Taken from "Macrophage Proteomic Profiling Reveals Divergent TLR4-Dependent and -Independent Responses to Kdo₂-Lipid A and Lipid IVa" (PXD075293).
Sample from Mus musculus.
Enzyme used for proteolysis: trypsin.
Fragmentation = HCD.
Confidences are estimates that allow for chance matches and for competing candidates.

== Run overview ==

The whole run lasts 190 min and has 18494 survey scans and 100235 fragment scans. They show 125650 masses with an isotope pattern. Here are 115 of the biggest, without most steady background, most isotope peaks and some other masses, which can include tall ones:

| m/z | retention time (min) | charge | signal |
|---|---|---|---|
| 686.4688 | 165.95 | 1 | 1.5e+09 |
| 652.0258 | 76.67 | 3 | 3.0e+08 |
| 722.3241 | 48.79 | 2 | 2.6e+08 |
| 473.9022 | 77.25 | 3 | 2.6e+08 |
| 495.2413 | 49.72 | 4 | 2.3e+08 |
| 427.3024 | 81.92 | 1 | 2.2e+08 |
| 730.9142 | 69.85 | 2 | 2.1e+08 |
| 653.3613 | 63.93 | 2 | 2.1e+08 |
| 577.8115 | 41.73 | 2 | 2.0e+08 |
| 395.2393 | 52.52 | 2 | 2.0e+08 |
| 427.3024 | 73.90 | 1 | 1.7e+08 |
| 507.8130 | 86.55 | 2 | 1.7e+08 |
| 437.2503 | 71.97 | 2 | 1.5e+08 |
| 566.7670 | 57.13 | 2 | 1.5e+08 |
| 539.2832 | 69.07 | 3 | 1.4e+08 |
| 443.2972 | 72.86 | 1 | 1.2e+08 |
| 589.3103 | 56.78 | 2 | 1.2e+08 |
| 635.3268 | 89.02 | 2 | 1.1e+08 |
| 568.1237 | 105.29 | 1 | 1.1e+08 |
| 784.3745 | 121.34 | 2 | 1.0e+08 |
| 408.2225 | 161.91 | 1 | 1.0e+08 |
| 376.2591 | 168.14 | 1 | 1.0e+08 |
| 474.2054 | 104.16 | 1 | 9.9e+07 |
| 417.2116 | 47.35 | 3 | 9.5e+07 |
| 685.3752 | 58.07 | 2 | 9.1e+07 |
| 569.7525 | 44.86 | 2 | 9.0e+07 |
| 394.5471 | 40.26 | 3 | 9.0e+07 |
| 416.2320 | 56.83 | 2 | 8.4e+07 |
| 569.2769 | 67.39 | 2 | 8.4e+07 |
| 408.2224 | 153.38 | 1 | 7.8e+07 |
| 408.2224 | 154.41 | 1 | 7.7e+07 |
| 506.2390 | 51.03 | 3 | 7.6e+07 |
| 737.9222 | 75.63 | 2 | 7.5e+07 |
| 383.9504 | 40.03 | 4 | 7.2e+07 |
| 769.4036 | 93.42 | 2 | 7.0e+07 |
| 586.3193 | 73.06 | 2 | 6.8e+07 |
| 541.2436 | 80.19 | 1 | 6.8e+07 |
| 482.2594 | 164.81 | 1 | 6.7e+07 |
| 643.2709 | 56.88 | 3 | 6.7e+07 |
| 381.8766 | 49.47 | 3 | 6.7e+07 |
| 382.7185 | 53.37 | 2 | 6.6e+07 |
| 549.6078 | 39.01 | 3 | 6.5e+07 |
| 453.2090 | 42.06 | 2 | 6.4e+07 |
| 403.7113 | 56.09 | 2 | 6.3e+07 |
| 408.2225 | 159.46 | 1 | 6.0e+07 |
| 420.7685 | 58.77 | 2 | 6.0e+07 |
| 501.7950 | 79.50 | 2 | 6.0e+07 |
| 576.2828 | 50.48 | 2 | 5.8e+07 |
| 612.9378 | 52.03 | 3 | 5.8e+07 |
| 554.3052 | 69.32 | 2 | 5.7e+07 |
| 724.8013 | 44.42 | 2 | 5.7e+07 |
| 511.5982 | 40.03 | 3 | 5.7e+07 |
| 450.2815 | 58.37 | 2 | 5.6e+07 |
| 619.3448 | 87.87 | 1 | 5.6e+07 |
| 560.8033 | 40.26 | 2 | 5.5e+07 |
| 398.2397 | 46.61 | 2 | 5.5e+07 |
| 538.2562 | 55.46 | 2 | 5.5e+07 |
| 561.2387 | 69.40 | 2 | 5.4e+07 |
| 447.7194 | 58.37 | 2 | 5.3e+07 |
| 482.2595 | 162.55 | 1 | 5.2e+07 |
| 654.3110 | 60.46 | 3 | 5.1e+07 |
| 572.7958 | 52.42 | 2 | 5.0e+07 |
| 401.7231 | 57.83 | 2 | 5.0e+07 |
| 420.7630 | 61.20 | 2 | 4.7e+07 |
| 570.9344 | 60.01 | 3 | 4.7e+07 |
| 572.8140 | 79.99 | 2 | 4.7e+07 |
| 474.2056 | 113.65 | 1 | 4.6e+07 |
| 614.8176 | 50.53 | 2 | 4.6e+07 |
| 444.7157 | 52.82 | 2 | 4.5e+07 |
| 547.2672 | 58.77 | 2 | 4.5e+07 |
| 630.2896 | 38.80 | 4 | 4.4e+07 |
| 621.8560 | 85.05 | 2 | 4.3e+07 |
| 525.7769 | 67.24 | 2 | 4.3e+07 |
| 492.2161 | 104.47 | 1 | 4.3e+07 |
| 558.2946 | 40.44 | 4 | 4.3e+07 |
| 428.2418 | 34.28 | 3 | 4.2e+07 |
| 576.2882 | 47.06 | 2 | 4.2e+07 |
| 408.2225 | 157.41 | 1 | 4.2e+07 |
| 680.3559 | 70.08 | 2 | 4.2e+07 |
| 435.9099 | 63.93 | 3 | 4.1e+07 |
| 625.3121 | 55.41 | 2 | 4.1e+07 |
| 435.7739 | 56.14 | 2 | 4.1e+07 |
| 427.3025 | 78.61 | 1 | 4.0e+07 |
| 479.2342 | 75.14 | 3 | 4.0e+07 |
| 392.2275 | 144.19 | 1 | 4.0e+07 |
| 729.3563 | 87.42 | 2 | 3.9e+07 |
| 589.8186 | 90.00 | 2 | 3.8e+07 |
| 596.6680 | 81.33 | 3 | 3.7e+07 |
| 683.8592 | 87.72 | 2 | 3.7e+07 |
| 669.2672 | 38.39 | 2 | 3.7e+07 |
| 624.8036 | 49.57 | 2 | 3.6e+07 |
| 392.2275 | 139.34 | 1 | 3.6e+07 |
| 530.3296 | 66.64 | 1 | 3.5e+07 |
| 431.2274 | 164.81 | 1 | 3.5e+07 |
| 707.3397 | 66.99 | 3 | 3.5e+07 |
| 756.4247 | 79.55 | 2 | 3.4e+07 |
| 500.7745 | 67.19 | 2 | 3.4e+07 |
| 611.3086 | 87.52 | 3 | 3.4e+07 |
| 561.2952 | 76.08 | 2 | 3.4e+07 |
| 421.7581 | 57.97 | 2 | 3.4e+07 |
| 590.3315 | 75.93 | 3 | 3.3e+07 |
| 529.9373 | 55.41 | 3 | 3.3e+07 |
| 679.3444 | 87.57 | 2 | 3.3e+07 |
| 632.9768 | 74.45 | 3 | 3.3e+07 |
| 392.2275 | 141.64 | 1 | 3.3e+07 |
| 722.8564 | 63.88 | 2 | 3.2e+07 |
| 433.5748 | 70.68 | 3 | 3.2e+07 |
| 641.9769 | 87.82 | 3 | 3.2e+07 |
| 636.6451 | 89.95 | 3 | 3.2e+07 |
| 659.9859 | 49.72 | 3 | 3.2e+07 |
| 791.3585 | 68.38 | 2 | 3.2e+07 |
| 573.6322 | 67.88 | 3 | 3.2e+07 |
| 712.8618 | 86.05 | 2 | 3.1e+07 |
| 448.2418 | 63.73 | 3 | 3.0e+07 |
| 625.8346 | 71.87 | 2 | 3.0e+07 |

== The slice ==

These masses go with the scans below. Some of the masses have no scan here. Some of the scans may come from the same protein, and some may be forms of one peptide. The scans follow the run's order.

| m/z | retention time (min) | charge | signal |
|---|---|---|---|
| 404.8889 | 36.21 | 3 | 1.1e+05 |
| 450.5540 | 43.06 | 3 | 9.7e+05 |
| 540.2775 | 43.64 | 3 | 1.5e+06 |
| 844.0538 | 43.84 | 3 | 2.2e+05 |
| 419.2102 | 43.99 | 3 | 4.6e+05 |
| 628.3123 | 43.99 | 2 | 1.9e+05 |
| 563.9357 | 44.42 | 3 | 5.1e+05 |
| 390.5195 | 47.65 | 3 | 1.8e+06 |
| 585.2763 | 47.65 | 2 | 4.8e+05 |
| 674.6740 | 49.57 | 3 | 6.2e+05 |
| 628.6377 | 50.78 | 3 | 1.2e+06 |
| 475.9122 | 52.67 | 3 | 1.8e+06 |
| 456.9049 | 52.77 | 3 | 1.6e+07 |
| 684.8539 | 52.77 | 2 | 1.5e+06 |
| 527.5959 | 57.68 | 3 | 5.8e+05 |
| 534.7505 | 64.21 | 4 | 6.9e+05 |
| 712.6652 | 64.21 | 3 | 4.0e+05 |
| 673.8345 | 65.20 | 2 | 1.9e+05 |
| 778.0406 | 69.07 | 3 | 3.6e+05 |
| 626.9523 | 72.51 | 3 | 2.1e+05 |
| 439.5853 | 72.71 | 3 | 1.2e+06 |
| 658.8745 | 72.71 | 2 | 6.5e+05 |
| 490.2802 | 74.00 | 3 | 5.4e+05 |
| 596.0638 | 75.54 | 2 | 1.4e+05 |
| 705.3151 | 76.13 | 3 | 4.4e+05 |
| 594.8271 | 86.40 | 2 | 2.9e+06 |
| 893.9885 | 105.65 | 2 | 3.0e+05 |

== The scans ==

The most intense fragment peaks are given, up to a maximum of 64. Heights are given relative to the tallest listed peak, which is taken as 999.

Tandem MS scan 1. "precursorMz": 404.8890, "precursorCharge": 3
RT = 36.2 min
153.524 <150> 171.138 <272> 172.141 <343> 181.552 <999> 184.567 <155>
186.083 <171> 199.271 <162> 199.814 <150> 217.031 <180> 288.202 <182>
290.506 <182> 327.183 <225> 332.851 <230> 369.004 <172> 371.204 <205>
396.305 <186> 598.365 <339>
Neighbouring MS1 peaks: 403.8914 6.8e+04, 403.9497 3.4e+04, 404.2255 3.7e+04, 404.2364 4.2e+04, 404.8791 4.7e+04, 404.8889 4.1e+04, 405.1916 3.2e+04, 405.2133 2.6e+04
Suggested sequence: NKQPM(+15.99)PVNIR
Match confidence: 60%
Peaks accounted for:
288.202	y_2
371.204	b_3
598.365	y_5

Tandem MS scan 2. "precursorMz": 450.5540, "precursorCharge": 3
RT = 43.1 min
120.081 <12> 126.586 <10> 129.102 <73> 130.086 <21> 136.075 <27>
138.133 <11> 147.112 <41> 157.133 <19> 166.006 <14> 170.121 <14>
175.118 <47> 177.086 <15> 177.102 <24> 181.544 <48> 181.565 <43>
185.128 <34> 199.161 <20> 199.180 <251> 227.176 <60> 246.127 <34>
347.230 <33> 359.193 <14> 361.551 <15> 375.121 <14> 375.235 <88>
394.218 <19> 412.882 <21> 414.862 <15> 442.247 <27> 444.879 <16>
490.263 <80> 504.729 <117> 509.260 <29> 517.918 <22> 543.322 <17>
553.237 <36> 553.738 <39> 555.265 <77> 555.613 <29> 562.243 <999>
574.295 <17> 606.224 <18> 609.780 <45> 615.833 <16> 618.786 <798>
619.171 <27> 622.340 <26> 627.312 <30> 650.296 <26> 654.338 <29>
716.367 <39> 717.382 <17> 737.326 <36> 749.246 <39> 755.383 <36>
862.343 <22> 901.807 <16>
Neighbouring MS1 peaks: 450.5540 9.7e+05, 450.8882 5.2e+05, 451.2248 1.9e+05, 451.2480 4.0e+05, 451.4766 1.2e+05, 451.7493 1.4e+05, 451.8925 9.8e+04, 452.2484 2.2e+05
Suggested sequence: LLDRDSC(+57.02)DTVR
Match confidence: 99%
Peaks accounted for:
175.118	y_1
199.180	a_2
227.176	b_2
375.235	y_3
444.879	parent-NH3(3+)
490.263	y_4
504.729	y_8(2+)
553.237	y_9-H2O(2+)
553.738	y_9-H2O(2+)+i
562.243	y_9(2+)
609.780	y_10-H2O(2+)
618.786	y_10(2+)
650.296	y_5
737.326	y_6

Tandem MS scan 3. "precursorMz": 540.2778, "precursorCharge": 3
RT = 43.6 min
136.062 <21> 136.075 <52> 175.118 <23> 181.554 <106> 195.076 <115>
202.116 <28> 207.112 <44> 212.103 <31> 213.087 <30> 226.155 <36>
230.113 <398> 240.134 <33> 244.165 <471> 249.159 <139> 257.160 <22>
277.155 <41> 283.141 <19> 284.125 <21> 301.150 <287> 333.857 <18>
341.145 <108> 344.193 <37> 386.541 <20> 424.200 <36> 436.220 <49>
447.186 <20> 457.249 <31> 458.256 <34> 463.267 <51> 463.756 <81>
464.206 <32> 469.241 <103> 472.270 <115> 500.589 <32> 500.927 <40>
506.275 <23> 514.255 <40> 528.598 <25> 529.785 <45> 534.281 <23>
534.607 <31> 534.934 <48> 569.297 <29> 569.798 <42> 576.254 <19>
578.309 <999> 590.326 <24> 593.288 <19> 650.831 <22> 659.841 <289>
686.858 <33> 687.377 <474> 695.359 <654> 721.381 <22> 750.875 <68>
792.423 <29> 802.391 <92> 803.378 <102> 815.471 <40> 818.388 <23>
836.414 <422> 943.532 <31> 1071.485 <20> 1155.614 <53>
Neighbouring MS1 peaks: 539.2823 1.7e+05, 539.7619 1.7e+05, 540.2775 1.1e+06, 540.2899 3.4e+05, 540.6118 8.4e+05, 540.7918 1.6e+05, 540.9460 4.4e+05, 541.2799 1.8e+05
Suggested sequence: TQAYPDQKPGTSGLR
Match confidence: 99%
Peaks accounted for:
136.075	Y immonium
175.118	y_1
202.116	a_2
212.103	b_2-H2O
213.087	b_2-NH3
226.155	internal KP
230.113	b_2
257.160	internal QK
283.141	b_3-H2O
284.125	b_3-NH3
301.150	b_3
341.145	internal PDQ
344.193	y_7(2+)
447.186	b_4-NH3
463.267	y_9-H2O(2+)
463.756	y_9-NH3(2+)
469.241	internal PDQK
472.270	y_9(2+)
529.785	y_10(2+)
534.607	parent-NH3(3+)
569.798	y_11-NH3(2+)
578.309	y_11(2+)
590.326	y_6
650.831	y_12-H2O(2+)
659.841	y_12(2+)
687.377	y_7
695.359	y_13(2+)
750.875	y_14-NH3(2+)
815.471	y_8
943.532	y_9
1155.614	y_11

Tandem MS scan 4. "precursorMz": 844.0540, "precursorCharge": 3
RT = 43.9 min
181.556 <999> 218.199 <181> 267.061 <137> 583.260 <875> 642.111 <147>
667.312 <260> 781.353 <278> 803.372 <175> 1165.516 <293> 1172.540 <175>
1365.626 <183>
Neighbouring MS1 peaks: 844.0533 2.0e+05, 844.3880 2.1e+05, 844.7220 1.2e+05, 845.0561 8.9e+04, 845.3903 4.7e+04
Suggested sequence: TSPEPQRENASPAPGTTAEEAM(+15.99)SR
Match confidence: 60%
Peaks accounted for:
583.260	y_11(2+)
667.312	y_13(2+)
803.372	y_16(2+)
1165.516	y_11
1365.626	b_13

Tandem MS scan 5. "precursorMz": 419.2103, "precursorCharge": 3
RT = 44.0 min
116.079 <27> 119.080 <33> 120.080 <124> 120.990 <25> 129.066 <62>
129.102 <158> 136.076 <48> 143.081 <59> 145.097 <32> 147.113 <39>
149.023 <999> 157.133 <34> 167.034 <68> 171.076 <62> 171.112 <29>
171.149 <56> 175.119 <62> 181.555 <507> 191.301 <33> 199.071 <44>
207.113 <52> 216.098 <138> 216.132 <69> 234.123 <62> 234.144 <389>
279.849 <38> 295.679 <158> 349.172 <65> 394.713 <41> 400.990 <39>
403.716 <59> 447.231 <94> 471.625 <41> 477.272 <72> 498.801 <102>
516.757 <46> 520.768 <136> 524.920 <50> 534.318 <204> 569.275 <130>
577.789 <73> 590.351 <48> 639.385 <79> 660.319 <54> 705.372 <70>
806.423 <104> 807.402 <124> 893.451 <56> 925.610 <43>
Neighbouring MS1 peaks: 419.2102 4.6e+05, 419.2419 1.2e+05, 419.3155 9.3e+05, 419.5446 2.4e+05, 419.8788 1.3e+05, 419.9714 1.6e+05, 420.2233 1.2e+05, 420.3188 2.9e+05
Suggested sequence: TNFSTDIKDSK
Match confidence: 99%
Peaks accounted for:
120.080	F immonium
129.102	y_1-H2O
147.113	y_1
199.071	b_2-NH3
216.098	b_2
216.132	y_2-H2O
234.144	y_2
295.679	y_5(2+)
349.172	y_3
394.713	y_7-H2O(2+)
403.716	y_7(2+)
447.231	y_8(2+)
477.272	y_4
520.768	y_9(2+)
569.275	y_10-NH3(2+)
577.789	y_10(2+)
590.351	y_5
705.372	y_6
806.423	y_7
893.451	y_8

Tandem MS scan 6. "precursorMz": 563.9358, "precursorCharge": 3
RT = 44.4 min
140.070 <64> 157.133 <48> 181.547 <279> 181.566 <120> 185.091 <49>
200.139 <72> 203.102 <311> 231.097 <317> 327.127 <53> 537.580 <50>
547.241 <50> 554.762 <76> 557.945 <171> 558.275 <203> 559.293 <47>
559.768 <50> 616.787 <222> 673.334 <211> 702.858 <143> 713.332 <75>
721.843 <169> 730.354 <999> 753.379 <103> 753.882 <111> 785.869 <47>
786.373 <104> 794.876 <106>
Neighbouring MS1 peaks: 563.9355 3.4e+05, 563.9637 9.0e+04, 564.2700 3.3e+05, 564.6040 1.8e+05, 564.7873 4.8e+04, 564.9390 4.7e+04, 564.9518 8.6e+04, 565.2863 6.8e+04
Suggested sequence: TENLDDEEK(+57.02)LNNAK
Match confidence: 15%
Competing matches: TENLDDE(+57.02)EKLNNAK, probability 5%; TENLDDEE(+57.02)KLNNAK, probability 5%; TENLDD(+57.02)EEKLNNAK, probability 5%
The fragments leave the site open.
Fragments explained for the leading candidate:
200.139	y_2-H2O
203.102	a_2
231.097	b_2
327.127	b_3-H2O
616.787	y_10(2+)
673.334	y_11(2+)
721.843	y_12-NH3(2+)
730.354	y_12(2+)
785.869	y_13-H2O(2+)
794.876	y_13(2+)

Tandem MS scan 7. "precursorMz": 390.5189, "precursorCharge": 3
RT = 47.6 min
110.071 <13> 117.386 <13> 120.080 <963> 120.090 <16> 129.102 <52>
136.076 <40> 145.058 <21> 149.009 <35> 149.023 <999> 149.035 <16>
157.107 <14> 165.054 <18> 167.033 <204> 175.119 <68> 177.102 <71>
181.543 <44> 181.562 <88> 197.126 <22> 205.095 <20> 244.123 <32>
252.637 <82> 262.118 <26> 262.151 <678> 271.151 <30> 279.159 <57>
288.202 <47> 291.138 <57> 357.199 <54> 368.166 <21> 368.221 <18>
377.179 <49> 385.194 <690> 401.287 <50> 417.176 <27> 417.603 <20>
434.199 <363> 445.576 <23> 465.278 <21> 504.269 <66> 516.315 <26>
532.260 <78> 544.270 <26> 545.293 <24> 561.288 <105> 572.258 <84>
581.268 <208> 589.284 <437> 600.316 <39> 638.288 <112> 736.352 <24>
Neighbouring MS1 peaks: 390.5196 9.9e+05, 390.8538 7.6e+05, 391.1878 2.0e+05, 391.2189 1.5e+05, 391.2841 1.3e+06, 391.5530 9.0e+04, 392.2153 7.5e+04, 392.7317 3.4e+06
Suggested sequence: RGGNFGFGDSR
Match confidence: 99%
Peaks accounted for:
120.080	F immonium
157.107	y_1-H2O
175.119	y_1
262.118	internal NF
262.151	y_2
271.151	b_3
291.138	y_5(2+)
357.199	a_4
368.166	b_4-NH3
377.179	y_3
385.194	b_4
417.176	y_4-NH3
434.199	y_4
504.269	a_5
532.260	b_5
561.288	a_6
572.258	b_6-NH3
581.268	y_5
589.284	b_6
638.288	y_6
736.352	b_7

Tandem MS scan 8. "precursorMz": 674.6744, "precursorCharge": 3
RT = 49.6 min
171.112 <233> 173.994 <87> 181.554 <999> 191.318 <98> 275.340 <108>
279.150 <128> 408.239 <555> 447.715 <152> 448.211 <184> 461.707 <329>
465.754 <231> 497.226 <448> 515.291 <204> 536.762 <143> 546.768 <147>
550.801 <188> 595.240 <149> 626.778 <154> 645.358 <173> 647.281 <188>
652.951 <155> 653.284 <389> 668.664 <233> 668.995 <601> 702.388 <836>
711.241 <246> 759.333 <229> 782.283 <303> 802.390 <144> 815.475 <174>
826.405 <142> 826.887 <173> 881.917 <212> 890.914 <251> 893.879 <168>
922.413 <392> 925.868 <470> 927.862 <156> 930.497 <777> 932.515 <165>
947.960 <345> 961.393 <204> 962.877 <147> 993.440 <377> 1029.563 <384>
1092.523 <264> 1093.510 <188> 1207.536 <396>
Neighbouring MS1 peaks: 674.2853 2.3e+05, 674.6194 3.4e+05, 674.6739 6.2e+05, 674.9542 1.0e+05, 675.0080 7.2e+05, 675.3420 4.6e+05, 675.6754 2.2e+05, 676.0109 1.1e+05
Suggested sequence: KLENC(+57.02)NYAVDLGK(+57.02)NQAK
Match confidence: 65%
Peaks accounted for:
171.112	internal AV
408.239	y_7(2+)
461.707	b_7(2+)
465.754	y_8(2+)
497.226	b_8(2+)
515.291	y_9(2+)
546.768	b_9(2+)
550.801	y_10(2+)
645.358	y_5
668.664	parent-H2O(3+)
668.995	parent-NH3(3+)
702.388	y_6
759.333	b_6
815.475	y_7
826.405	y_14(2+)
881.917	y_15-H2O(2+)
890.914	y_15(2+)
922.413	b_7
930.497	y_8
993.440	b_8
1029.563	y_9
1092.523	b_9
1207.536	b_10

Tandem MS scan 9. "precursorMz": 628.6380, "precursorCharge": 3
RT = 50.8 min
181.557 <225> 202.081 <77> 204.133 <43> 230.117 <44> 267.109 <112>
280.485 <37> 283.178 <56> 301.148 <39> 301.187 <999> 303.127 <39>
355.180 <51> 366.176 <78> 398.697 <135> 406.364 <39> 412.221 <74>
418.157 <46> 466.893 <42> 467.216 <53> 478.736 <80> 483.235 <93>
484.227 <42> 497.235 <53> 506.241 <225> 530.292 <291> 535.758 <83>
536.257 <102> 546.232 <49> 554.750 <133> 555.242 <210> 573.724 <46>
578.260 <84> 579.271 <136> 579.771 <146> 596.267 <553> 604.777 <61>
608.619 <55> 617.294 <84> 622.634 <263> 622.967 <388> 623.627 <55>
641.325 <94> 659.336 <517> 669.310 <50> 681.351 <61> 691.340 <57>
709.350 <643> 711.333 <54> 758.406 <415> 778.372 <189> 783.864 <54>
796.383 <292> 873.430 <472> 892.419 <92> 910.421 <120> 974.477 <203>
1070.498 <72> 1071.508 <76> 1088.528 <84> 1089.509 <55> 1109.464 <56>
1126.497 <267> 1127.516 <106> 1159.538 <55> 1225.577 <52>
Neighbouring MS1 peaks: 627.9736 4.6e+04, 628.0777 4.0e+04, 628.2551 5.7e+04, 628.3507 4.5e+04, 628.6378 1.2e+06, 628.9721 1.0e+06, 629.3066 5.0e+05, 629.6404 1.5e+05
Suggested sequence: HEVTEISNTDVETQPGK
Match confidence: 99%
Peaks accounted for:
202.081	internal SN
204.133	y_2
267.109	b_2
283.178	y_3-H2O
301.187	y_3
303.127	internal SNT
355.180	b_6(2+)
366.176	b_3
398.697	b_7(2+)
412.221	y_4-NH3
418.157	internal SNTD
478.736	y_9-H2O(2+)
497.235	b_9-H2O(2+)
506.241	b_9(2+)
530.292	y_5
535.758	y_10-H2O(2+)
536.257	y_10-NH3(2+)
554.750	b_10-H2O(2+)
555.242	b_10-NH3(2+)
578.260	b_5-H2O
579.271	y_11-H2O(2+)
579.771	y_11-NH3(2+)
596.267	b_5
604.777	b_11-NH3(2+)
622.634	parent-H2O(3+)
622.967	parent-NH3(3+)
641.325	y_6-H2O
659.336	y_6
681.351	a_6
691.340	b_6-H2O
709.350	b_6
758.406	y_7
778.372	b_7-H2O
796.383	b_7
873.430	y_8
892.419	b_8-H2O
910.421	b_8
974.477	y_9
1070.498	y_10-H2O
1071.508	y_10-H2O+i
1088.528	y_10
1109.464	b_10-NH3
1126.497	b_10
1225.577	b_11

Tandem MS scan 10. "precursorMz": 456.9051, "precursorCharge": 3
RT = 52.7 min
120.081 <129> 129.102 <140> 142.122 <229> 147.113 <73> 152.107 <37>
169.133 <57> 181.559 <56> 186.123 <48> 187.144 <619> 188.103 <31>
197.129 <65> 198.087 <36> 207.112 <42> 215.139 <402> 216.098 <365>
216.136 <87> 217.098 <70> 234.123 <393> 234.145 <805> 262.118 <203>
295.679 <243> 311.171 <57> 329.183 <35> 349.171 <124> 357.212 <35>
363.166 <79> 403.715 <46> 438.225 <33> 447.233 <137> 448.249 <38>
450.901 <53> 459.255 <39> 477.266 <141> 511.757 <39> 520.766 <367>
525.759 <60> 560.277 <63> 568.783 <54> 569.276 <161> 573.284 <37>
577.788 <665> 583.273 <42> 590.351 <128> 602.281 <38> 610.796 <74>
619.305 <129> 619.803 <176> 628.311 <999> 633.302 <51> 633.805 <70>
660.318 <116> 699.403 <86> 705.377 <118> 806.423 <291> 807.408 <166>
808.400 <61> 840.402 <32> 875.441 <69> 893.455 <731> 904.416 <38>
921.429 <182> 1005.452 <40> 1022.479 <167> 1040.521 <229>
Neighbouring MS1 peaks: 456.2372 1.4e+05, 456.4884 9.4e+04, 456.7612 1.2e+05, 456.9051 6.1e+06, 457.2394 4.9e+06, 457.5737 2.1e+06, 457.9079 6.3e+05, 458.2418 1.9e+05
Against scan 5, this peptide measures about 113.08 Da heavier. Recurring here: that scan's y_5(2+), y_6, y_7, y_7(2+), y_8, y_8(2+), y_9(2+) and y_10(2+). Shifted by that mass: that scan's b_2 to 329.183 (b_3 here).
Suggested sequence: ITNFSTDIKDSK
Match confidence: 99%
Peaks accounted for:
120.081	F immonium
129.102	y_1-H2O
147.113	y_1
187.144	a_2
188.103	internal TN-CO
197.129	b_2-H2O
198.087	internal TN-H2O
215.139	b_2
216.098	internal TN
216.136	y_2-H2O
234.123	internal NF-CO
234.145	y_2
262.118	internal NF
295.679	y_5(2+)
311.171	b_3-H2O
329.183	b_3
349.171	y_3
357.212	internal DIK
363.166	internal TNF
403.715	y_7(2+)
438.225	y_8-H2O(2+)
447.233	y_8(2+)
450.901	parent-H2O(3+)
459.255	y_4-H2O
477.266	y_4
511.757	y_9-H2O(2+)
520.766	y_9(2+)
568.783	y_10-H2O(2+)
569.276	y_10-NH3(2+)
577.788	y_10(2+)
590.351	y_5
619.305	y_11-H2O(2+)
619.803	y_11-NH3(2+)
628.311	y_11(2+)
705.377	y_6
806.423	y_7
875.441	y_8-H2O
893.455	y_8
1040.521	y_9

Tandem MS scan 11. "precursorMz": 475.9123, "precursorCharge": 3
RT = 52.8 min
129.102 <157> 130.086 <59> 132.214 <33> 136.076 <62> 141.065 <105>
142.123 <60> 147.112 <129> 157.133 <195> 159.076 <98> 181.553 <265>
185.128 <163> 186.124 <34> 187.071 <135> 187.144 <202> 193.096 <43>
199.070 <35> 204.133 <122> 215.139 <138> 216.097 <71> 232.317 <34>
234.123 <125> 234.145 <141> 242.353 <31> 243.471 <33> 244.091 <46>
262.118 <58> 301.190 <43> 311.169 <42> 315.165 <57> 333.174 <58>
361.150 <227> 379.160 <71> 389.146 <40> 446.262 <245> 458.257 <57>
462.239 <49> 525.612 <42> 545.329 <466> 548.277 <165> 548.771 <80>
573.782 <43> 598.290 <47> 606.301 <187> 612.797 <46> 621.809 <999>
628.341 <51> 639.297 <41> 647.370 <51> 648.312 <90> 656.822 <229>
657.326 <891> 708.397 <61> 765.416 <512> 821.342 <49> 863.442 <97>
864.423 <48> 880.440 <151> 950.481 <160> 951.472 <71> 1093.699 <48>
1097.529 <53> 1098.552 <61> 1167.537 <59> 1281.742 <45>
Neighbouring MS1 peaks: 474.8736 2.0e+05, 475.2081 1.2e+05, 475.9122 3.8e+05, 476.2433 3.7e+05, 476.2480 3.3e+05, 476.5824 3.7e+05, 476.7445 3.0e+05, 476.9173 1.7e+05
Against scan 10, this peptide measures about 57.02 Da heavier. Shared peaks include that scan's b_2, y_1 and y_2. Moved by the same mass, divided by the ion's charge: scan 10's y_5 to 647.370, y_7 to 863.442, y_8 to 950.481, y_9 to 1097.529, y_10(2+) to 606.301.
Suggested sequence: ITNFSTDIK(+57.02)DSK
Match confidence: 50%
Competing matches: ITNFSTDIKD(+57.02)SK, probability 20%
The fragments leave the site open.
Fragments explained for the leading candidate:
129.102	y_1-H2O
130.086	y_1-NH3
147.112	y_1
187.144	a_2
215.139	b_2
234.145	y_2
301.190	a_3
311.169	b_3-H2O
606.301	y_10(2+)
647.370	y_5
648.312	y_11-NH3(2+)
656.822	y_11(2+)
863.442	y_7
950.481	y_8
1097.529	y_9

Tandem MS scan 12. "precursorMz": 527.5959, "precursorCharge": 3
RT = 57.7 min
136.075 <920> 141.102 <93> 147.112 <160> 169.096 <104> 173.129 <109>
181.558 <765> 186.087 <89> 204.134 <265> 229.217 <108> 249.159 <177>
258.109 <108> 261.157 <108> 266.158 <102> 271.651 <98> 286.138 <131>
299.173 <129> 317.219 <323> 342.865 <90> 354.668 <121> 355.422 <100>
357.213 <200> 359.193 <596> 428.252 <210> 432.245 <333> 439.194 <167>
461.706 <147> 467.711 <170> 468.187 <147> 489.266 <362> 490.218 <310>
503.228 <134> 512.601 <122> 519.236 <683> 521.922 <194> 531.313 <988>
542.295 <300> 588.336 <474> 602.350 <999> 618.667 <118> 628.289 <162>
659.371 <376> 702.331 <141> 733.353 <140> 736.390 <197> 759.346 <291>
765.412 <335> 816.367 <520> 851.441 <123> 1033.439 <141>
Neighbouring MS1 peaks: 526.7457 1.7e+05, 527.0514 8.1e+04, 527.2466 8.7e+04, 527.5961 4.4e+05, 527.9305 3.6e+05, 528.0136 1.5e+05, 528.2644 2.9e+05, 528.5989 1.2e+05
Suggested sequence: (+57.02)-KLENC(+57.02)NYAVDLGK
Match confidence: 45%
Competing matches: K(+57.02)LENC(+57.02)NYAVDLGK, probability 25%
The fragments leave the site open.
Fragments explained for the leading candidate:
136.075	Y immonium
141.102	b_2-H2O(2+)
147.112	y_1
204.134	y_2
266.158	y_5(2+)
271.651	b_4(2+)
286.138	internal AVD
317.219	y_3
428.252	b_3
432.245	y_4
490.218	b_7(2+)
521.922	parent-NH3(3+)
531.313	y_5
542.295	b_4
602.350	y_6
702.331	b_5
765.412	y_7
816.367	b_6
1033.439	b_8-NH3

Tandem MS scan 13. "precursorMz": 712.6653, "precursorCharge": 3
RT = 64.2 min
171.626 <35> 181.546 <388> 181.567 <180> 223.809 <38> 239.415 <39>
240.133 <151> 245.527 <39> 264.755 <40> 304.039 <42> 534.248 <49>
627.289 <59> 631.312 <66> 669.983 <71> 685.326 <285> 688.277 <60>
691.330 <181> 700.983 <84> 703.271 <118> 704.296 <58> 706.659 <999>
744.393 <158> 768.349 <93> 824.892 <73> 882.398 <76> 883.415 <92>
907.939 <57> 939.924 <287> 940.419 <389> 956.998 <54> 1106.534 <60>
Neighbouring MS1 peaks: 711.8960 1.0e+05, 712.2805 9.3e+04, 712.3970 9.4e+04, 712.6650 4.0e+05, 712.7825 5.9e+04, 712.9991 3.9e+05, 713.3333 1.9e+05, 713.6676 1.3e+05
Suggested sequence: EKDDIQRAEC(+57.02)M(+15.99)LQQAER
Match confidence: 90%
Peaks accounted for:
240.133	b_2-H2O
534.248	b_9-H2O(2+)
631.312	y_5
688.277	b_11-NH3(2+)
691.330	parent-CH4SO(3+)
706.659	parent-H2O(3+)
744.393	y_6
768.349	y_12(2+)
824.892	y_13(2+)
882.398	y_14(2+)
939.924	y_15(2+)
940.419	y_15(2+)+i

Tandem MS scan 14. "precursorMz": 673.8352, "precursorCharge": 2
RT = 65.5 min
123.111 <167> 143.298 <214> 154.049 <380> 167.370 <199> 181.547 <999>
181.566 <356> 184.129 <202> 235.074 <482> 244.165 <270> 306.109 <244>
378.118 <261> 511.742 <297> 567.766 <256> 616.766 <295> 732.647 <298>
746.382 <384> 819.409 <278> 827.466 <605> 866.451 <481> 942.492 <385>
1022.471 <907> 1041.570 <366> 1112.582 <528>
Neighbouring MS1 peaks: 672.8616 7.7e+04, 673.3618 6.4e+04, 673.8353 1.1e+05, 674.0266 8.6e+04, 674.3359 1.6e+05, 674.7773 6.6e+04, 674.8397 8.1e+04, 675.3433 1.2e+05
Suggested sequence: SM(+15.99)ADVDLNVAAPK
Match confidence: 70%
Peaks accounted for:
235.074	b_2
244.165	y_2
306.109	b_3
827.466	y_8
1041.570	y_10
1112.582	y_11

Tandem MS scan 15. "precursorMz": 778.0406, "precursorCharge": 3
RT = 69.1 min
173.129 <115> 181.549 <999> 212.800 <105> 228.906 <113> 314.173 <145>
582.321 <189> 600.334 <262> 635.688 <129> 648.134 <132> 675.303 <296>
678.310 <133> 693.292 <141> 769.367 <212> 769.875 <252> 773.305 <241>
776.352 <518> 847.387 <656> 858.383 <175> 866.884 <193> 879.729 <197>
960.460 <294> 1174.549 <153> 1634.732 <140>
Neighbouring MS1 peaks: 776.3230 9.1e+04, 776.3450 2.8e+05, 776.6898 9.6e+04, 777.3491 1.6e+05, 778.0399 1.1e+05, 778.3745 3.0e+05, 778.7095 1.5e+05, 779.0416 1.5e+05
Suggested sequence: VLSQATPAM(+15.99)AGEAELATDQQER
Match confidence: 60%
Peaks accounted for:
314.173	internal AEL
582.321	b_6-H2O
600.334	b_6
675.303	y_5
678.310	y_19(3+)
776.352	y_6
847.387	y_7
858.383	y_16-NH3(2+)
866.884	y_16(2+)
960.460	y_8

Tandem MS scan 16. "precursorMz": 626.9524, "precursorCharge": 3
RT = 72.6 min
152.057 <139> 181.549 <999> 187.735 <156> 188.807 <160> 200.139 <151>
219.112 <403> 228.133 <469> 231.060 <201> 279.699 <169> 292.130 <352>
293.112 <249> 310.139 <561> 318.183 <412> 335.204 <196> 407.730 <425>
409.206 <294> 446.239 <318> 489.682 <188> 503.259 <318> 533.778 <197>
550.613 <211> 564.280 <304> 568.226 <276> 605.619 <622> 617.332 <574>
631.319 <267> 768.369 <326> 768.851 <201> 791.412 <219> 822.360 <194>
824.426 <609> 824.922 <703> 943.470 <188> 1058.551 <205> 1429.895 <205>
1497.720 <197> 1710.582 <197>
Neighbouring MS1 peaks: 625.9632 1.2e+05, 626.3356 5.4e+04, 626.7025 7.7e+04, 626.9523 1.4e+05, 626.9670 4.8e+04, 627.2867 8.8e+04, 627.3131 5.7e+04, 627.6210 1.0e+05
Suggested sequence: DDIQRAEC(+57.02)M(+15.99)LQQAER
Match confidence: 90%
Peaks accounted for:
231.060	b_2
503.259	y_4
568.226	b_9(2+)
605.619	parent-CH4SO(3+)
631.319	y_5
768.369	y_12(2+)

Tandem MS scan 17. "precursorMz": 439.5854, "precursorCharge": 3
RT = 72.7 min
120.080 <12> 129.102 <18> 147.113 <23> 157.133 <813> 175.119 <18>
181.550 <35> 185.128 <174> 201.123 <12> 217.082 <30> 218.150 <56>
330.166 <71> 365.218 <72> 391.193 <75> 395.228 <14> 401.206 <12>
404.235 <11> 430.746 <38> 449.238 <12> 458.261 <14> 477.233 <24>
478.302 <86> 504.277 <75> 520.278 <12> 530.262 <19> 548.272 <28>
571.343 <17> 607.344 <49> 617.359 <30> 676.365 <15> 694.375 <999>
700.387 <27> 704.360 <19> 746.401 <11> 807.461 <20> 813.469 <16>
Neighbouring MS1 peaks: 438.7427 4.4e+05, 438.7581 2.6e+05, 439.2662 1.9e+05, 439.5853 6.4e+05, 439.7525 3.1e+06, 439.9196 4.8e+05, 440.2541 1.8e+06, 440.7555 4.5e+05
Suggested sequence: KIDTIEIITDR
Match confidence: 90%
Peaks accounted for:
175.119	y_1
391.193	y_3
458.261	b_4
504.277	y_4
571.343	b_5
617.359	y_5
700.387	b_6
746.401	y_6
813.469	b_7

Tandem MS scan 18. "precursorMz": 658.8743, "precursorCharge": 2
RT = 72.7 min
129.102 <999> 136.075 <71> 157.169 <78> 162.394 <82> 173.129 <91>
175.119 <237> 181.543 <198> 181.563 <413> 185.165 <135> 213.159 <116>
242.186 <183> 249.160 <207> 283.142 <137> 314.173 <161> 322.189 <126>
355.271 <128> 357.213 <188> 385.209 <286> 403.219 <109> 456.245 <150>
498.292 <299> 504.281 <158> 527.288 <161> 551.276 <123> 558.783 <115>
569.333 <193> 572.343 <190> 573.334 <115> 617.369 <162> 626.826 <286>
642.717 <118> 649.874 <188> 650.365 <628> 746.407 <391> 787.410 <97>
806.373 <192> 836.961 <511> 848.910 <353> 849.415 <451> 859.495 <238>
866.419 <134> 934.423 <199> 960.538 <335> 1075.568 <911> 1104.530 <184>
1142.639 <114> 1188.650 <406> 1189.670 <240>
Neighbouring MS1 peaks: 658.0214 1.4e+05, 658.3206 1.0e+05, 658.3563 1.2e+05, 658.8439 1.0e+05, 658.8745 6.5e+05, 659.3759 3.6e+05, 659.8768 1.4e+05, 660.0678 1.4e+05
Same neutral mass as scan 17, in a different charge state and at about the same time. The peaks in common include that scan's y_1, y_4, y_5 and y_6.
Suggested sequence: KIDTIEIITDR
Match confidence: 99%
Peaks accounted for:
175.119	y_1
242.186	b_2
357.213	b_3
504.281	y_4
617.369	y_5
649.874	parent-H2O(2+)
650.365	parent-NH3(2+)
746.407	y_6
859.495	y_7
960.538	y_8
1075.568	y_9
1142.639	b_10
1188.650	y_10

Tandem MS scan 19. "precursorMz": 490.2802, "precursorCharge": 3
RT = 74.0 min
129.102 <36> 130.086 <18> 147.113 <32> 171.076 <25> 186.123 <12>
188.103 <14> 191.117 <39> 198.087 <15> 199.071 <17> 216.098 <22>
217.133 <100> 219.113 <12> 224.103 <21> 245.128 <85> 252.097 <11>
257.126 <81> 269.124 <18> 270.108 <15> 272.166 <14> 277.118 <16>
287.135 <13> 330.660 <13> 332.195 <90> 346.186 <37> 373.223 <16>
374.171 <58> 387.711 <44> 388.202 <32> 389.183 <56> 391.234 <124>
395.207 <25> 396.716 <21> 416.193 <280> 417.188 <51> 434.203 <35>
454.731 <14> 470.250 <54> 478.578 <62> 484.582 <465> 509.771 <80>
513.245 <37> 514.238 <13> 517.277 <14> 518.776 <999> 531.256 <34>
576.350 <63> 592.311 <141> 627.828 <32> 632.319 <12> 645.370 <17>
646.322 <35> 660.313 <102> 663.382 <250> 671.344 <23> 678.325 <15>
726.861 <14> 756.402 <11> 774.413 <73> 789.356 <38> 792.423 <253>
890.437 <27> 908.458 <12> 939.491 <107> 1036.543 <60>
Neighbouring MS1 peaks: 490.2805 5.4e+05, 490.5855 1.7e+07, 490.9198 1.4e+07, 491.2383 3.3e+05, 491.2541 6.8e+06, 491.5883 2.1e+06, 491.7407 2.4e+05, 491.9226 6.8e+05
Suggested sequence: ILTHGIFSGPAISR
Match confidence: 55%
Peaks accounted for:
245.128	y_2-NH3
272.166	y_5(2+)

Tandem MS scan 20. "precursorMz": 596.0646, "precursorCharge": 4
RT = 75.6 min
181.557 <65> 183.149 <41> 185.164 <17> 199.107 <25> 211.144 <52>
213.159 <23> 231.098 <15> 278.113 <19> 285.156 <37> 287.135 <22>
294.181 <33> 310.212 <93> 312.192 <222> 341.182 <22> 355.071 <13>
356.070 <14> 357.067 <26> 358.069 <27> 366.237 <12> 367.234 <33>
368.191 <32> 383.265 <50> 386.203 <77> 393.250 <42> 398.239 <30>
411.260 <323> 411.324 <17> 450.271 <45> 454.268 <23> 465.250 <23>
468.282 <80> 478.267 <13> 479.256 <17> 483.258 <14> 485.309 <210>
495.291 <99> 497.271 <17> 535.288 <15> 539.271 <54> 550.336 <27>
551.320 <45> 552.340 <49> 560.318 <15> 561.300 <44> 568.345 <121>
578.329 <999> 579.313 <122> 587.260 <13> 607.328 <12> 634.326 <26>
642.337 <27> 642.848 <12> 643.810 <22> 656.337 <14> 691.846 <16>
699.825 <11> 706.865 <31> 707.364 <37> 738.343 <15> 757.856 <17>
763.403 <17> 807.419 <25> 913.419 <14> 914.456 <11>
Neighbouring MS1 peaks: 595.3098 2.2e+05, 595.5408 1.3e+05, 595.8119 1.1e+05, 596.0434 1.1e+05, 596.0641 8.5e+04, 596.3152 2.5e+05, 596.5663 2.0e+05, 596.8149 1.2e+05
Suggested sequence: VSVATPDVSLEASEGAVKLPHM(+15.99)K
Match confidence: 45%
Peaks accounted for:
642.337	y_12(2+)
706.865	y_13(2+)
707.364	y_13(2+)+i
763.403	y_14(2+)

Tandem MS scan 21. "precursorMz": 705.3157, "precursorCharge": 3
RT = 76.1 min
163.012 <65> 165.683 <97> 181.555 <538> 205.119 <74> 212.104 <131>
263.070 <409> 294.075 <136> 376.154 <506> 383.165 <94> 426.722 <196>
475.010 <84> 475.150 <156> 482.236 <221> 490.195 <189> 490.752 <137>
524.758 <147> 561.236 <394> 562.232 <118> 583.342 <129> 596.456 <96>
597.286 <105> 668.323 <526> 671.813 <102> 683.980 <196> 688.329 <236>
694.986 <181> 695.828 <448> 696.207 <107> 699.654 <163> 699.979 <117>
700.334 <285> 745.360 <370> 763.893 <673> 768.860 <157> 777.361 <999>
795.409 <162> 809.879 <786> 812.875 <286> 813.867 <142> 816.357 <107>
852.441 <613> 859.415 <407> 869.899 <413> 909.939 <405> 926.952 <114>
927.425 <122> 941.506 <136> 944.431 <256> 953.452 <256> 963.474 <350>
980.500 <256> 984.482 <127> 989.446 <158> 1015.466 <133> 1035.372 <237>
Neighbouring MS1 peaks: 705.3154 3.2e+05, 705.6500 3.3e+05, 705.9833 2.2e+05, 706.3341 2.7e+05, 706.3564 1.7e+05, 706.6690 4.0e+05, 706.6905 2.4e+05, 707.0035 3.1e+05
Suggested sequence: M(+15.99)DINAPDM(+15.99)DVQGPDWHLK
Match confidence: 99%
Peaks accounted for:
263.070	b_2
376.154	b_3
426.722	y_7(2+)
475.150	internal PDM(+15.99)D
482.236	y_8-NH3(2+)
490.195	b_4
490.752	y_8(2+)
561.236	b_5
583.342	y_4
683.980	parent-CH4SO(3+)
699.654	parent-NH3(3+)
745.360	y_13-CH4SO(2+)
777.361	y_13(2+)
795.409	y_6
812.875	y_14(2+)
852.441	y_7
869.899	y_15(2+)
963.474	y_8-NH3
980.500	y_8
1035.372	b_9

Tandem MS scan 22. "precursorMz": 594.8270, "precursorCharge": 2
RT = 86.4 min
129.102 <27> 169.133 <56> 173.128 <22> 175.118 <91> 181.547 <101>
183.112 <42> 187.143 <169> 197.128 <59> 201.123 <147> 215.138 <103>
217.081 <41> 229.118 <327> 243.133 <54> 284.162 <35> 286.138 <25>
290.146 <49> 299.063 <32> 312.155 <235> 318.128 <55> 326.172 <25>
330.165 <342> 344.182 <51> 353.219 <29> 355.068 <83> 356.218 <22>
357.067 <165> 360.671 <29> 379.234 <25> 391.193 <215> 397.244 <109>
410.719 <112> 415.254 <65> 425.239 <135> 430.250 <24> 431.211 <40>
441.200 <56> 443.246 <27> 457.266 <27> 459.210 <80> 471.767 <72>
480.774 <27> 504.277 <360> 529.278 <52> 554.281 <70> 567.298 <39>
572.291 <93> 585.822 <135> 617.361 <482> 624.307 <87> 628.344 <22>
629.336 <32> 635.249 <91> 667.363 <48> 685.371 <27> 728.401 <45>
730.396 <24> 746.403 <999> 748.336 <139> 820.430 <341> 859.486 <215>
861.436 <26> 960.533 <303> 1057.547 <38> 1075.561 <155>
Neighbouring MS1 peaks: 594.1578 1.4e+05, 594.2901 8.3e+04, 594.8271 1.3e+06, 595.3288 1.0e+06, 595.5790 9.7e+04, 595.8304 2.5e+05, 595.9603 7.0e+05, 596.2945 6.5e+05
Against scan 18, this peptide measures about 128.09 Da lighter. Recurring here: scan 18's y_1, y_4, y_5, y_6, y_7, y_8 and y_9. Shifted by that mass: scan 18's b_3 to 229.118 (b_2 here).
Suggested sequence: IDTIEIITDR
Match confidence: 99%
Peaks accounted for:
175.118	y_1
187.143	internal TI-CO
197.128	internal TI-H2O
201.123	a_2
215.138	internal TI
217.081	internal DT
229.118	b_2
243.133	internal IE
290.146	y_2
312.155	b_3-H2O
326.172	internal TIE-H2O
330.165	b_3
344.182	internal TIE
356.218	internal IEI
391.193	y_3
415.254	a_4
425.239	b_4-H2O
430.250	y_7(2+)
443.246	b_4
457.266	internal TIEI
459.210	internal DTIE
471.767	y_8-H2O(2+)
480.774	y_8(2+)
504.277	y_4
529.278	y_9-H2O(2+)
554.281	b_5-H2O
572.291	b_5
585.822	parent-H2O(2+)
617.361	y_5
667.363	b_6-H2O
685.371	b_6
746.403	y_6
859.486	y_7
960.533	y_8
1057.547	y_9-H2O
1075.561	y_9

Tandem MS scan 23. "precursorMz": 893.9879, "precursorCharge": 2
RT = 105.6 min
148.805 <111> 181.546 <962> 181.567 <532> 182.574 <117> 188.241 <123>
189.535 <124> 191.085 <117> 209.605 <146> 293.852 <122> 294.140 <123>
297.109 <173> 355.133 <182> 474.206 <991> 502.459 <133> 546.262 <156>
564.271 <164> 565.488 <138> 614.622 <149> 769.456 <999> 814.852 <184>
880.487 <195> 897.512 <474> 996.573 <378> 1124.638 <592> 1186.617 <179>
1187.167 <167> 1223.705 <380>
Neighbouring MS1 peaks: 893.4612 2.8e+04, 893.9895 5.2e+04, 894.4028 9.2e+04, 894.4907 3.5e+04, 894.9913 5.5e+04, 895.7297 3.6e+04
Suggested sequence: ESFSLVQVQPGVDIIR
Match confidence: 90%
Peaks accounted for:
564.271	b_5
769.456	y_7
880.487	y_8-NH3
897.512	y_8
996.573	y_9
1124.638	y_10
1223.705	y_11

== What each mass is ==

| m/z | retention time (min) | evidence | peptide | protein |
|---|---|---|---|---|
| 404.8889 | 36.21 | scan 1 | NKQPM(+15.99)PVNIR (uncertain) | Chtop, if the peptide is right |
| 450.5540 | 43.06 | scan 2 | LLDRDSC(+57.02)DTVR | Hspbp1 |
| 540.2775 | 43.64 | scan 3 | TQAYPDQKPGTSGLR | Pgm1 |
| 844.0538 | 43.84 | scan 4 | TSPEPQRENASPAPGTTAEEAM(+15.99)SR (uncertain) | Bag6, if the peptide is right |
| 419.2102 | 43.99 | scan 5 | TNFSTDIKDSK | Lcp1 |
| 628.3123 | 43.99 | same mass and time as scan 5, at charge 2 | TNFSTDIKDSK | Lcp1 |
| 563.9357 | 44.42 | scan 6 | TENLDDEEK(+57.02)LNNAK (only a guess) | Lcp1, if the peptide is right |
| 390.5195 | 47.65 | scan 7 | RGGNFGFGDSR | Hnrnpa2b1 |
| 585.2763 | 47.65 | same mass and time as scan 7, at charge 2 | RGGNFGFGDSR | Hnrnpa2b1 |
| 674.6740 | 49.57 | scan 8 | KLENC(+57.02)NYAVDLGK(+57.02)NQAK (uncertain) | Lcp1, if the peptide is right |
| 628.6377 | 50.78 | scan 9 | HEVTEISNTDVETQPGK | Ahnak |
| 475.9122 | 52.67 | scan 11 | ITNFSTDIK(+57.02)DSK (uncertain) | Lcp1, if the peptide is right |
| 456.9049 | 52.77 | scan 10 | ITNFSTDIKDSK | Lcp1 |
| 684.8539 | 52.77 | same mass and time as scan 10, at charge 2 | ITNFSTDIKDSK | Lcp1 |
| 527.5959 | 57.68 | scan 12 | (+57.02)-KLENC(+57.02)NYAVDLGK (only a guess) | Lcp1, if the peptide is right |
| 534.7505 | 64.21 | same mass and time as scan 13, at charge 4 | EKDDIQRAEC(+57.02)M(+15.99)LQQAER | Lcp1 |
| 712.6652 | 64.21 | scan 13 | EKDDIQRAEC(+57.02)M(+15.99)LQQAER | Lcp1 |
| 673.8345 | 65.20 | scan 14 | SM(+15.99)ADVDLNVAAPK (uncertain) | Ahnak, if the peptide is right |
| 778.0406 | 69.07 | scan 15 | VLSQATPAM(+15.99)AGEAELATDQQER (uncertain) | Hspbp1, if the peptide is right |
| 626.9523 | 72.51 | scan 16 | DDIQRAEC(+57.02)M(+15.99)LQQAER | Lcp1 |
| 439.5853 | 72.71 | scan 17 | KIDTIEIITDR | Hnrnpa2b1 |
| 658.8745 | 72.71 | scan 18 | KIDTIEIITDR | Hnrnpa2b1 |
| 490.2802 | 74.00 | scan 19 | ILTHGIFSGPAISR (uncertain) | Prps2 (or a close relative), if the peptide is right |
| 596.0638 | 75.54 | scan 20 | VSVATPDVSLEASEGAVKLPHM(+15.99)K (only a guess) | Ahnak, if the peptide is right |
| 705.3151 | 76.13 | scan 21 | M(+15.99)DINAPDM(+15.99)DVQGPDWHLK | Ahnak |
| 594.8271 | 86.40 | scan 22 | IDTIEIITDR | Hnrnpa2b1 |
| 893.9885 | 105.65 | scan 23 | ESFSLVQVQPGVDIIR | Bag6 |

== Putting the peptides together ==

- Scans 5, 10, 13 and 16: 4 peptides of Plastin-2 (Lcp1, Q61233). These scans cover residues 286-297 and 327-343 of its 627 residues. Scans 6, 8, 11 and 12 may belong here too.
- Scans 7, 17, 18 and 22: 3 peptides of Heterogeneous nuclear ribonucleoproteins A2/B1 (Hnrnpa2b1, O88569). These scans cover residues 137-147 and 203-213 of its 353 residues.
- Scans 9 and 21: 2 peptides of AHNAK nucleoprotein (Ahnak, E9Q616). These scans cover residues 188-204 and 1359-1376 of its 5656 residues. Scans 14 and 20 may belong here too.